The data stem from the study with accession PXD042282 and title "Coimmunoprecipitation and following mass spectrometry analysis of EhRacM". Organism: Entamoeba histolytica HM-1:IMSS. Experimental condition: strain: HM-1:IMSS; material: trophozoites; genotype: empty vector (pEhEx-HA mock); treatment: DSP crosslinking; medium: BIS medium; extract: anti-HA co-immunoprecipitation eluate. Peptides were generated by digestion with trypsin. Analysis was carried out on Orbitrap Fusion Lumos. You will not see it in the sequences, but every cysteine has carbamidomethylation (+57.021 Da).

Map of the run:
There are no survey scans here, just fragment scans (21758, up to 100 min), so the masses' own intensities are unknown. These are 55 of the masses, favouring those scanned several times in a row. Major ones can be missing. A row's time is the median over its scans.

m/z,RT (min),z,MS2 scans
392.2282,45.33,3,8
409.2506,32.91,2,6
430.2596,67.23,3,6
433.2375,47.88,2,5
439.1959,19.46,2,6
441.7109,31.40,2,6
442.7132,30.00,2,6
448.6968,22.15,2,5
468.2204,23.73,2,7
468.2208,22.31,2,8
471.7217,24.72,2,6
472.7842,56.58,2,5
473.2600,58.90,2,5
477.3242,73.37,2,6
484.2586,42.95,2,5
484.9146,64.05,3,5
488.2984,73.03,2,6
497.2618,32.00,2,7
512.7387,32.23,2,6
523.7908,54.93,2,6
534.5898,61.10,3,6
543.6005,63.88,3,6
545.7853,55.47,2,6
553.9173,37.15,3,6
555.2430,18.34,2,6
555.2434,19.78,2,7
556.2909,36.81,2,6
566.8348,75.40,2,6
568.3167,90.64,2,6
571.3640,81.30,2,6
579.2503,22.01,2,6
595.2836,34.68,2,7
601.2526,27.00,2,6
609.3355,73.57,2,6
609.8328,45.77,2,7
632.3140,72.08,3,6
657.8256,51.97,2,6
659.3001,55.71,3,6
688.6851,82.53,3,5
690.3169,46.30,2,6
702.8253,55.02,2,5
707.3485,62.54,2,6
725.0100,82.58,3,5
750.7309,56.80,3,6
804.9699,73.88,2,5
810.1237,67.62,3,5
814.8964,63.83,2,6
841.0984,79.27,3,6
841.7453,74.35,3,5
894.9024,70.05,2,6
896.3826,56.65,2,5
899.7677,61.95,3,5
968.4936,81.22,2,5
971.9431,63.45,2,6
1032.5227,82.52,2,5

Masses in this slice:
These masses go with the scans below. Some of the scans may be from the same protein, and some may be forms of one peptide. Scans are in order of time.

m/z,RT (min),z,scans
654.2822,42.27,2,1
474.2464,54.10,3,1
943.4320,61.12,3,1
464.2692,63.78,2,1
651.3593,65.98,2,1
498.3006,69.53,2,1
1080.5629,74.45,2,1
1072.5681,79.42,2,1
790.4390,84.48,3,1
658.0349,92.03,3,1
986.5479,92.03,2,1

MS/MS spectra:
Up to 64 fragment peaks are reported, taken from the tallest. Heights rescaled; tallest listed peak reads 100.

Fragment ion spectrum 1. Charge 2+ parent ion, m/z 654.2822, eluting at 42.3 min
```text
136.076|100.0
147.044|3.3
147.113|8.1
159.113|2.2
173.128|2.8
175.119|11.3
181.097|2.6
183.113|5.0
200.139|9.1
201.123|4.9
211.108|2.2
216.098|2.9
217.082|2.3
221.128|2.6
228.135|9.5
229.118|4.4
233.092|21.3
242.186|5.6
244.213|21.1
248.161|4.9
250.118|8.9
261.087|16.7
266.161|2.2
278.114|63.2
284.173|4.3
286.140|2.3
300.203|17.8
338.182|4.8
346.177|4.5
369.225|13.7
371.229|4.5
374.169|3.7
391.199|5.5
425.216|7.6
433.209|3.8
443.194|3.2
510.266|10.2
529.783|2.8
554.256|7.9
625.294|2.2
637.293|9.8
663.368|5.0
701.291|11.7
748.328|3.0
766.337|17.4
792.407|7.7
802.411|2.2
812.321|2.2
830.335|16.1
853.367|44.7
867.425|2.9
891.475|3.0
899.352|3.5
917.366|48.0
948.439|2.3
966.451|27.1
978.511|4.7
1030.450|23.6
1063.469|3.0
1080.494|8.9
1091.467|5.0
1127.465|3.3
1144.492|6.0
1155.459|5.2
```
Proposed peptide: YNLSEM(ox)ESYR
Match probability: 0.99
Protein: MIF4G domain-containing protein (EHI_063040, C4M8H1)
Fragment annotation: 136.076 (immonium Y), 173.128 (int LS-CO), 175.119 (y1), 183.113 (int LS-H2O), 200.139 (int NL-CO), 201.123 (int LS), 217.082 (int SE), 228.135 (int NL), 250.118 (a2), 261.087 (b2-NH3), 278.114 (b2), 338.182 (y2), 374.169 (b3-NH3), 391.199 (b3), 425.216 (y3), 554.256 (y4), 637.293 (y5-CH4SO), 701.291 (y5), 766.337 (y6-CH4SO), 812.321 (y6-H2O), 830.335 (y6), 853.367 (y7-CH4SO), 899.352 (y7-H2O), 917.366 (y7), 966.451 (y8-CH4SO), 1030.450 (y8), 1080.494 (y9-CH4SO), 1127.465 (y9-NH3), 1144.492 (y9)

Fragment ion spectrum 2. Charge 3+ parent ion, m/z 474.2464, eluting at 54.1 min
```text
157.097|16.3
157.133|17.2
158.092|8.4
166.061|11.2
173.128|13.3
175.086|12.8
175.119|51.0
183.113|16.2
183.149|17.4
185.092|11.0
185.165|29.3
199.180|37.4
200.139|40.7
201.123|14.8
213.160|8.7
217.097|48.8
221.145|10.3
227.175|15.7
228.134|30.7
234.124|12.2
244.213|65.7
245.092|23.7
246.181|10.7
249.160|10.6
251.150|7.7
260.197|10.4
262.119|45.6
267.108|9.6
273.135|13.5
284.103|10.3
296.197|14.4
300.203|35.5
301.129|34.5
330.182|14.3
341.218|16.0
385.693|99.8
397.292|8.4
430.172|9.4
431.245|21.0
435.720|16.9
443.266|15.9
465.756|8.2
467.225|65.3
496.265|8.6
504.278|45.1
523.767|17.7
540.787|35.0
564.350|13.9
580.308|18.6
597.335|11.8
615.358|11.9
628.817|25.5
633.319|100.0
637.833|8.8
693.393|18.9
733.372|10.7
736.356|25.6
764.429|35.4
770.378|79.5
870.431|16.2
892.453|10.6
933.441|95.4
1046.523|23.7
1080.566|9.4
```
Proposed peptide: FNLIYHETVER
Match probability: 0.99
Protein: MIF4G domain-containing protein (EHI_063040, C4M8H1)
Fragment annotation: 158.092 (y1-NH3), 173.128 (int TV-CO), 175.119 (y1), 183.113 (int TV-H2O), 199.180 (int LI-CO), 200.139 (int NL-CO), 201.123 (int TV), 227.175 (int LI), 228.134 (int NL), 234.124 (a2), 245.092 (b2-NH3), 262.119 (b2), 267.108 (int HE), 273.135 (int YH-CO), 301.129 (int YH), 341.218 (int NLI), 385.693 (y6 2+), 430.172 (int YHE), 467.225 (y7 2+), 504.278 (y4), 523.767 (y8 2+), 580.308 (y9 2+), 628.817 (y10-NH3 2+), 633.319 (y5), 770.378 (y6), 933.441 (y7), 1046.523 (y8)

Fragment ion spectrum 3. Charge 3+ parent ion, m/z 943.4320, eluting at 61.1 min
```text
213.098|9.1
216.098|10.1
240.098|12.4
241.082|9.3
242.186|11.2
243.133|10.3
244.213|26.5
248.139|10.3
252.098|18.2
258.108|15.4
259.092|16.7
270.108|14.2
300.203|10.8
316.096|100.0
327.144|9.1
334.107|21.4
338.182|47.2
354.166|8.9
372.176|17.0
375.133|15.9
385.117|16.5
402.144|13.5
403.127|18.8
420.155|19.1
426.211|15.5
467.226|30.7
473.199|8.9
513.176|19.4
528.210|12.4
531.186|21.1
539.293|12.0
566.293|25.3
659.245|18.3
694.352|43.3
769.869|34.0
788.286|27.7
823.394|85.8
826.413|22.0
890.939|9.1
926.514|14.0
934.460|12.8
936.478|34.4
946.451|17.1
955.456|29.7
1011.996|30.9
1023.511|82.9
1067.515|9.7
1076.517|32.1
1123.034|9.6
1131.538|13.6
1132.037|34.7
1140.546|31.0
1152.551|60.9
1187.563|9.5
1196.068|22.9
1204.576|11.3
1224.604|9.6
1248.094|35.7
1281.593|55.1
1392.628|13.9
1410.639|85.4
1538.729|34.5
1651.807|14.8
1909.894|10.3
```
Proposed peptide: EGM(ox)SQQEIEELKEEESIEQVEYR
Match probability: 0.99
Protein: MIF4G domain-containing protein (EHI_063040, C4M8H1)
Fragment annotation: 216.098 (int SQ), 240.098 (int QE-H2O), 241.082 (int EE-H2O), 242.186 (int LK), 243.133 (int EI), 258.108 (int QE), 259.092 (int EE), 270.108 (b3-CH4SO), 316.096 (b3-H2O), 334.107 (b3), 338.182 (y2), 354.166 (int EIE-H2O), 372.176 (int EIE), 403.127 (b4-H2O), 420.155 (int GM(ox)SQ), 467.226 (y3), 473.199 (int SQQE), 531.186 (b5-H2O), 566.293 (y4), 659.245 (b6-H2O), 694.352 (y5), 769.869 (y12 2+), 788.286 (b7-H2O), 823.394 (y6), 826.413 (y13 2+), 890.939 (y14 2+), 936.478 (y7), 946.451 (y15-H2O 2+), 955.456 (y15 2+), 1011.996 (y16 2+), 1023.511 (y8), 1067.515 (y17-H2O 2+), 1076.517 (y17 2+), 1131.538 (y18-H2O 2+), 1132.037 (y18-NH3 2+), 1140.546 (y18 2+), 1152.551 (y9), 1196.068 (y19-NH3 2+), 1204.576 (y19 2+), 1248.094 (y20 2+), 1281.593 (y10), 1392.628 (y11-H2O), 1410.639 (y11), 1538.729 (y12), 1651.807 (y13), 1909.894 (y15)

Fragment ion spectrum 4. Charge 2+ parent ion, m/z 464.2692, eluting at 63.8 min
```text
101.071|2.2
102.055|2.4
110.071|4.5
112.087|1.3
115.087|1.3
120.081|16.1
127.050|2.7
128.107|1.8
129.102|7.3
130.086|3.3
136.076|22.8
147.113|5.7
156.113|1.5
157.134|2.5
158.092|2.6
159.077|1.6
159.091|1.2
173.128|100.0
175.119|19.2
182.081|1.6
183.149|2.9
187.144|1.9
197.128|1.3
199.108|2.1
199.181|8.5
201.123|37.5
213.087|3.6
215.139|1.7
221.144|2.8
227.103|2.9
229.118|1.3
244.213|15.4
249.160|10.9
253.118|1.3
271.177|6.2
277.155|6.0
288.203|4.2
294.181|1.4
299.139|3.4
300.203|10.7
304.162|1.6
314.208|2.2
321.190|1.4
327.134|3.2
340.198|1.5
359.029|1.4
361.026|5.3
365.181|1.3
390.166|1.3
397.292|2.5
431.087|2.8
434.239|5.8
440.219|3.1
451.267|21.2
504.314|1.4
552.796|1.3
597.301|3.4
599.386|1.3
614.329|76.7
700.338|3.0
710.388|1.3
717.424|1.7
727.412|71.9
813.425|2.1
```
Proposed peptide: SLIYYLR
Match probability: 0.99
Protein: MIF4G domain-containing protein (EHI_063040, C4M8H1)
Fragment annotation: 112.087 (immonium R-NH3), 136.076 (immonium Y), 158.092 (y1-NH3), 173.128 (a2), 175.119 (y1), 201.123 (b2), 249.160 (int IY-CO), 271.177 (y2-NH3), 277.155 (int IY), 288.203 (y2), 299.139 (int YY-CO), 314.208 (b3), 327.134 (int YY), 434.239 (y3-NH3), 440.219 (int IYY), 451.267 (y3), 597.301 (y4-NH3), 614.329 (y4), 710.388 (y5-NH3), 727.412 (y5)

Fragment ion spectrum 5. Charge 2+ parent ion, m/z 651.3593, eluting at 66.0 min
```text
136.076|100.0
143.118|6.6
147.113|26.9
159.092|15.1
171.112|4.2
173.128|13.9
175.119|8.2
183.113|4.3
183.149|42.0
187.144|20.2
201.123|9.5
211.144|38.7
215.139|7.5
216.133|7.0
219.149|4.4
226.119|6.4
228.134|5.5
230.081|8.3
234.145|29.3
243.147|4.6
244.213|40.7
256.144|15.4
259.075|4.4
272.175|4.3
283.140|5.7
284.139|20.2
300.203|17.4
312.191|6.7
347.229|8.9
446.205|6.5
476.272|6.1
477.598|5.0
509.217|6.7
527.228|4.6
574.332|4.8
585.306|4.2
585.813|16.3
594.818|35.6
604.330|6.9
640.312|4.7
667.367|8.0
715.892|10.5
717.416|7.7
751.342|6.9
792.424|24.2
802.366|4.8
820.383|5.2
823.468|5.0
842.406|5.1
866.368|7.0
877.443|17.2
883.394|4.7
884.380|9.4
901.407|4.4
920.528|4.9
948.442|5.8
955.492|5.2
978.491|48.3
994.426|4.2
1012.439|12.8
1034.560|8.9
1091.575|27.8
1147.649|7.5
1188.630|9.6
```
Proposed peptide: LPLTCLQELSK
Match probability: 0.99
Protein: MIF4G domain-containing protein (EHI_063040, C4M8H1)
Fragment annotation: 147.113 (y1), 173.128 (int LS-CO), 183.113 (int LS-H2O), 183.149 (a2), 187.144 (int LT-CO), 201.123 (int LS), 211.144 (b2), 215.139 (int LT), 216.133 (y2-H2O), 234.145 (y2), 312.191 (int PLT), 347.229 (y3), 476.272 (y4), 585.306 (b5), 585.813 (y10-H2O 2+), 594.818 (y10 2+), 604.330 (y5), 717.416 (y6), 877.443 (y7), 955.492 (b8), 978.491 (y8), 1091.575 (y9), 1188.630 (y10)

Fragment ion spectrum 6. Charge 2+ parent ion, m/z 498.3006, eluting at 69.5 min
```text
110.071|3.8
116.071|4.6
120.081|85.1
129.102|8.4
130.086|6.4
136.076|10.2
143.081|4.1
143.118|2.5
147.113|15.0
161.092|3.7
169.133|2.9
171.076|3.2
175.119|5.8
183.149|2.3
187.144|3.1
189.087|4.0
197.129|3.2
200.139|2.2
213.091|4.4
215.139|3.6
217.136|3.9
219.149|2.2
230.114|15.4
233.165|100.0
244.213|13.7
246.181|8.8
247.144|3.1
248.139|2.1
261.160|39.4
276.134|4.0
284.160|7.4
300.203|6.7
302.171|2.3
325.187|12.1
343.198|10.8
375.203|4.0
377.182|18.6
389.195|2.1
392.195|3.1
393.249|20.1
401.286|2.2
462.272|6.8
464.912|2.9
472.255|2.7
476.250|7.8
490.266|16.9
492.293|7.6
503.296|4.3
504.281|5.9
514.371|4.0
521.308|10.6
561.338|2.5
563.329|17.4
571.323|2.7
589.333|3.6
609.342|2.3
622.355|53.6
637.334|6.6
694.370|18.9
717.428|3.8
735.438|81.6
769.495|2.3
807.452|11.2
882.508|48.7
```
Proposed peptide: IFITQFVK
Match probability: 0.99
Protein: MIF4G domain-containing protein (EHI_063040, C4M8H1)
Fragment annotation: 120.081 (immonium F), 129.102 (y1-H2O), 130.086 (y1-NH3), 147.113 (y1), 187.144 (int IT-CO), 197.129 (int IT-H2O), 215.139 (int IT), 219.149 (int FV-CO), 230.114 (int TQ), 233.165 (a2), 246.181 (y2), 247.144 (int FV), 248.139 (int QF-CO), 261.160 (b2), 276.134 (int QF), 325.187 (int ITQ-H2O), 343.198 (int ITQ), 375.203 (int QFV), 377.182 (int TQF), 393.249 (y3), 476.250 (int TQFV), 490.266 (int FITQ), 503.296 (y4-H2O), 504.281 (y4-NH3), 521.308 (y4), 622.355 (y5), 717.428 (y6-H2O), 735.438 (y6), 882.508 (y7)

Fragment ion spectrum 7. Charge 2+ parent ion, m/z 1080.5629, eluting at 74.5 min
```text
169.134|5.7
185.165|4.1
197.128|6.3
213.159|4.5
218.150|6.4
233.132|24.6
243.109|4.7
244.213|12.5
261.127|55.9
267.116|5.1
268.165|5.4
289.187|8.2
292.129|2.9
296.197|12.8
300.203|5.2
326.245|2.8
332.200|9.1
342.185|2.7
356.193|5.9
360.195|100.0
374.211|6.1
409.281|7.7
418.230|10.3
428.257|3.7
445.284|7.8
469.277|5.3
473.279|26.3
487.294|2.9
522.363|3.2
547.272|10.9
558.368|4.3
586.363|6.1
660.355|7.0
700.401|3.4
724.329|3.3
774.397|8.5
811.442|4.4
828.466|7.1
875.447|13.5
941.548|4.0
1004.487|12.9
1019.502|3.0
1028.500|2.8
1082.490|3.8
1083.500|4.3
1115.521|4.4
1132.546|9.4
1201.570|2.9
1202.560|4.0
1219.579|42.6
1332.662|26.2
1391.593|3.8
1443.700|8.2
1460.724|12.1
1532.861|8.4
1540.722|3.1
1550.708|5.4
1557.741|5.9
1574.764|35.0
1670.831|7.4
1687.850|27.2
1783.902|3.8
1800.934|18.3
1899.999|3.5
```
Proposed peptide: M(ox)LVILNQLSQETNLEEAAK
Match probability: 0.99
Protein: MIF4G domain-containing protein (EHI_063040, C4M8H1)
Fragment annotation: 185.165 (int LV-CO), 197.128 (b2-CH4SO), 213.159 (int LV), 218.150 (y2), 233.132 (a2), 243.109 (int NQ), 261.127 (b2), 289.187 (y3), 296.197 (b3-CH4SO), 326.245 (int LVI), 332.200 (a3), 342.185 (b3-H2O), 356.193 (int LNQ), 360.195 (b3), 409.281 (b4-CH4SO), 418.230 (y4), 445.284 (a4), 469.277 (int ILNQ), 473.279 (b4), 522.363 (b5-CH4SO), 547.272 (y5), 558.368 (a5), 586.363 (b5), 660.355 (y6), 700.401 (b6), 774.397 (y7), 811.442 (b7-NH3), 828.466 (b7), 875.447 (y8), 941.548 (b8), 1004.487 (y9), 1115.521 (y10-NH3), 1132.546 (y10), 1201.570 (y11-H2O), 1202.560 (y11-NH3), 1219.579 (y11), 1332.662 (y12), 1443.700 (y13-NH3), 1460.724 (y13), 1557.741 (y14-NH3), 1574.764 (y14), 1670.831 (y15-NH3), 1687.850 (y15), 1783.902 (y16-NH3), 1800.934 (y16), 1899.999 (y17)

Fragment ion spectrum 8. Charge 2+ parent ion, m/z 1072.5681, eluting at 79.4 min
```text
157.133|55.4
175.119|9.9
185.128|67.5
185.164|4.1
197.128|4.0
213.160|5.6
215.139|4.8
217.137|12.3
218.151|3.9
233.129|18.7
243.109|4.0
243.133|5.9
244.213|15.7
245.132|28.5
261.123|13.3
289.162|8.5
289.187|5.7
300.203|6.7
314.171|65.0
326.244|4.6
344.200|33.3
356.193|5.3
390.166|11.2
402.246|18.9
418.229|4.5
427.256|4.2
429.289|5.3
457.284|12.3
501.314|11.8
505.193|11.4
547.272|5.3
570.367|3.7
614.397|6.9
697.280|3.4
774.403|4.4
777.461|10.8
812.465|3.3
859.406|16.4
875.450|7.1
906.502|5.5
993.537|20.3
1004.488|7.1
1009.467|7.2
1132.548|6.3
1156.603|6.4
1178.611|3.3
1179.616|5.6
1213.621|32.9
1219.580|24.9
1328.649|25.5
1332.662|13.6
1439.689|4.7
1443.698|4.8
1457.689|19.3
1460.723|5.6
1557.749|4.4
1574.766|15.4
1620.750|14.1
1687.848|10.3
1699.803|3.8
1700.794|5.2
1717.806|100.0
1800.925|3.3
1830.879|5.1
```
Against scan 7, the neutral mass is about 15.99 Da lighter. Recurring here: scan 7's y9, y10, y11, y12, y13, y14, y15 and y16. Shifted by that mass: that scan's b2 to 245.132, b3 to 344.200, b4 to 457.284, b5 to 570.367, b7 to 812.465.
Proposed peptide: MLVILNQLSQETNLEEAAK
Match probability: 0.99
Protein: MIF4G domain-containing protein (EHI_063040, C4M8H1)
Fragment annotation: 217.137 (a2), 218.151 (y2), 245.132 (b2), 289.187 (y3), 326.244 (int LVI), 344.200 (b3), 356.193 (int LNQ), 418.229 (y4), 429.289 (a4), 457.284 (b4), 547.272 (y5), 570.367 (b5), 774.403 (y7), 812.465 (b7), 875.450 (y8), 1004.488 (y9), 1132.548 (y10), 1219.580 (y11), 1332.662 (y12), 1443.698 (y13-NH3), 1460.723 (y13), 1557.749 (y14-NH3), 1574.766 (y14), 1687.848 (y15), 1800.925 (y16)
Further peaks fit a co-eluting peptide: AIELPYEDGYSEYLVLNR, charge 2, m/z 1072.53; its peaks: 175.119 (y1), 185.128 (b2), 289.162 (y2), 314.171 (b3), 402.246 (y3), 427.256 (b4), 501.314 (y4), 614.397 (y5), 777.461 (y6), 906.502 (y7), 993.537 (y8), 1156.603 (y9), 1213.621 (y10), 1328.649 (y11), 1457.689 (y12), 1620.750 (y13), 1717.806 (y14), 1830.879 (y15)

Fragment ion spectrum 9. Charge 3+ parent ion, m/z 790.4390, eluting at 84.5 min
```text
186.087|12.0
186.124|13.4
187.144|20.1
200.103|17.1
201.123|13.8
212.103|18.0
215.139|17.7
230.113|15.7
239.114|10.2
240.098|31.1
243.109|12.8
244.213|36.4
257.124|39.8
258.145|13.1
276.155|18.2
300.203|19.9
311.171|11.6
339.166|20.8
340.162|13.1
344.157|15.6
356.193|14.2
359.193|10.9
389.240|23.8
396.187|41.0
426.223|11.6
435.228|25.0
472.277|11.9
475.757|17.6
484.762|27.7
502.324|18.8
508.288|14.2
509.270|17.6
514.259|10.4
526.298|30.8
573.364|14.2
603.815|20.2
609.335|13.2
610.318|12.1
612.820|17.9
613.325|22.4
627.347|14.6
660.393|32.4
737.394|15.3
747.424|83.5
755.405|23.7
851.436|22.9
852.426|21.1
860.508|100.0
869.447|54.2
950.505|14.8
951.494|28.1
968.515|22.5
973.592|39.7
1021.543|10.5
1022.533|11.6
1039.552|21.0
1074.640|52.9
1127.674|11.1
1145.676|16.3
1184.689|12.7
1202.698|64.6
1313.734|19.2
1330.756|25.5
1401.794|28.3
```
Proposed peptide: QQVGLTQNVAQGATILSSALLEK
Match probability: 0.99
Protein: MIF4G domain-containing protein (EHI_063040, C4M8H1)
Fragment annotation: 186.087 (int QG), 187.144 (int LT-CO), 200.103 (int AQ), 201.123 (int LS), 212.103 (int TQ-H2O), 215.139 (int LT), 230.113 (int TQ), 239.114 (b2-H2O), 240.098 (b2-NH3), 243.109 (int QN), 257.124 (b2), 258.145 (y2-H2O), 276.155 (y2), 339.166 (b3-NH3), 344.157 (int TQN), 356.193 (b3), 359.193 (int LSSA), 389.240 (y3), 396.187 (b4-NH3), 502.324 (y4), 508.288 (b5-H2O), 509.270 (b5-NH3), 526.298 (b5), 573.364 (y5), 609.335 (b6-H2O), 610.318 (b6-NH3), 627.347 (b6), 660.393 (y6), 737.394 (b7-H2O), 747.424 (y7), 755.405 (b7), 851.436 (b8-H2O), 852.426 (b8-NH3), 860.508 (y8), 869.447 (b8), 950.505 (b9-H2O), 951.494 (b9-NH3), 968.515 (b9), 973.592 (y9), 1021.543 (b10-H2O), 1022.533 (b10-NH3), 1039.552 (b10), 1074.640 (y10), 1127.674 (y11-H2O), 1145.676 (y11), 1184.689 (y12-H2O), 1202.698 (y12), 1313.734 (y13-NH3), 1330.756 (y13), 1401.794 (y14)

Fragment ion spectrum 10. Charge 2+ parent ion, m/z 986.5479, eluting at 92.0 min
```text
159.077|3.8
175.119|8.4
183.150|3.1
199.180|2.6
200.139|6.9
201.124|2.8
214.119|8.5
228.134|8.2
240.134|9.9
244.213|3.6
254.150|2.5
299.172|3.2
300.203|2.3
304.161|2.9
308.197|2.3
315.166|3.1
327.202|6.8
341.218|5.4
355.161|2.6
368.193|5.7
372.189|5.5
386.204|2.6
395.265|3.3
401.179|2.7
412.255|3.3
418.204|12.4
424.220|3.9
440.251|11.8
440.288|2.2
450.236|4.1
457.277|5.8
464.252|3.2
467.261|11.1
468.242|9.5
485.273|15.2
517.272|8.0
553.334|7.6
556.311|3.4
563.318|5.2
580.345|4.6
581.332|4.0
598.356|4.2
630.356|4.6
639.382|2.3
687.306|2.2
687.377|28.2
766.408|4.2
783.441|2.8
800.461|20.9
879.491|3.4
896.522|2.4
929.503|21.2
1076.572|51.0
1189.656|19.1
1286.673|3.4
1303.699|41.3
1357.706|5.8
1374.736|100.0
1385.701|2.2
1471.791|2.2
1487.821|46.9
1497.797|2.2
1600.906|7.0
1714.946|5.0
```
Proposed peptide: GTVNLIANLFELGLVNER
Match probability: 0.99
Protein: MIF4G domain-containing protein (EHI_063040, C4M8H1)
Fragment annotation: 159.077 (b2), 175.119 (y1), 200.139 (int NL-CO), 201.124 (int TV), 214.119 (int VN), 228.134 (int NL), 240.134 (b3-H2O), 299.172 (int IAN), 304.161 (y2), 315.166 (int TVN), 327.202 (int VNL), 341.218 (int NLI), 355.161 (b4-NH3), 372.189 (b4), 401.179 (y3-NH3), 412.255 (int NLIA), 418.204 (y3), 440.288 (int VNLI), 457.277 (a5), 467.261 (b5-H2O), 468.242 (b5-NH3), 485.273 (b5), 517.272 (y4), 580.345 (b6-H2O), 581.332 (b6-NH3), 598.356 (b6), 630.356 (y5), 687.377 (y6), 766.408 (b8-NH3), 783.441 (b8), 800.461 (y7), 879.491 (b9-NH3), 896.522 (b9), 929.503 (y8), 1076.572 (y9), 1189.656 (y10), 1286.673 (y11-NH3), 1303.699 (y11), 1357.706 (y12-NH3), 1374.736 (y12), 1487.821 (y13), 1600.906 (y14), 1714.946 (y15)

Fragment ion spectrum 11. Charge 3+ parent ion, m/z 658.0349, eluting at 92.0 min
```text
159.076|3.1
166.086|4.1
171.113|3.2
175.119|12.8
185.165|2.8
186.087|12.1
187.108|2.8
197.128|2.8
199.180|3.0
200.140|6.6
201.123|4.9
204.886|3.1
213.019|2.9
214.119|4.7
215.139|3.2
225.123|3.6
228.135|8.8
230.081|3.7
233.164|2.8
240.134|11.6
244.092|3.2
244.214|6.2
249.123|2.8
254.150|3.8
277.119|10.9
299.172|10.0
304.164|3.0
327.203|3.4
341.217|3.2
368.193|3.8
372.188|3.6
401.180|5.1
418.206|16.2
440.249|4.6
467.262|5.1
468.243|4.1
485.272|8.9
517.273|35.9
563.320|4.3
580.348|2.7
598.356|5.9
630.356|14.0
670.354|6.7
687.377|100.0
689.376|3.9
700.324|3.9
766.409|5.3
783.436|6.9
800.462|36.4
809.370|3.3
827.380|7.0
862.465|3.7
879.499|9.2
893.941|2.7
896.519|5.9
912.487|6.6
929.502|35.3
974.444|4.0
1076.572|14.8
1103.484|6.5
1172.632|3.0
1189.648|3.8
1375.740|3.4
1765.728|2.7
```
The same neutral mass as scan 10, in a different charge state and at about the same time. Recurring here: scan 10's y3, y4, y5, y6, y7, y8, y9 and y10.
Proposed peptide: GTVNLIANLFELGLVNER
Match probability: 0.99
Protein: MIF4G domain-containing protein (EHI_063040, C4M8H1)
Fragment annotation: 159.076 (b2), 171.113 (int LG), 175.119 (y1), 186.087 (int AN), 200.140 (int NL-CO), 201.123 (int TV), 214.119 (int VN), 228.135 (int NL), 240.134 (b3-H2O), 244.092 (int NE), 249.123 (int FE-CO), 277.119 (int FE), 299.172 (int IAN), 304.164 (y2), 327.203 (int VNL), 341.217 (int NLI), 372.188 (b4), 401.180 (y3-NH3), 418.206 (y3), 467.262 (b5-H2O), 468.243 (b5-NH3), 485.272 (b5), 517.273 (y4), 580.348 (b6-H2O), 598.356 (b6), 630.356 (y5), 670.354 (y6-NH3), 687.377 (y6), 766.409 (b8-NH3), 783.436 (b8), 800.462 (y7), 879.499 (b9-NH3), 896.519 (b9), 912.487 (y8-NH3), 929.502 (y8), 1076.572 (y9), 1172.632 (b11), 1189.648 (y10)

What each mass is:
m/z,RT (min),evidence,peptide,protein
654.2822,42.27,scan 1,YNLSEM(ox)ESYR,MIF4G domain-containing protein (C4M8H1)
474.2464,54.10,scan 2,FNLIYHETVER,MIF4G domain-containing protein (C4M8H1)
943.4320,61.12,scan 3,EGM(ox)SQQEIEELKEEESIEQVEYR,MIF4G domain-containing protein (C4M8H1)
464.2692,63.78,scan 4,SLIYYLR,MIF4G domain-containing protein (C4M8H1)
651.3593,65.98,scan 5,LPLTCLQELSK,MIF4G domain-containing protein (C4M8H1)
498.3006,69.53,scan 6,IFITQFVK,MIF4G domain-containing protein (C4M8H1)
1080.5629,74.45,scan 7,M(ox)LVILNQLSQETNLEEAAK,MIF4G domain-containing protein (C4M8H1)
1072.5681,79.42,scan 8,MLVILNQLSQETNLEEAAK,MIF4G domain-containing protein (C4M8H1)
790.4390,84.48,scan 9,QQVGLTQNVAQGATILSSALLEK,MIF4G domain-containing protein (C4M8H1)
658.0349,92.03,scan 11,GTVNLIANLFELGLVNER,MIF4G domain-containing protein (C4M8H1)
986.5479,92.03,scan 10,GTVNLIANLFELGLVNER,MIF4G domain-containing protein (C4M8H1)

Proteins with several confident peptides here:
- Scans 1, 2, 3, 4, 5, 6, 7, 8, 9, 10 and 11: 9 peptides of MIF4G domain-containing protein (EHI_063040, C4M8H1). These scans cover residues 399-408, 422-432, 462-487, 494-501, 522-544 and 560-611 of its 738 residues.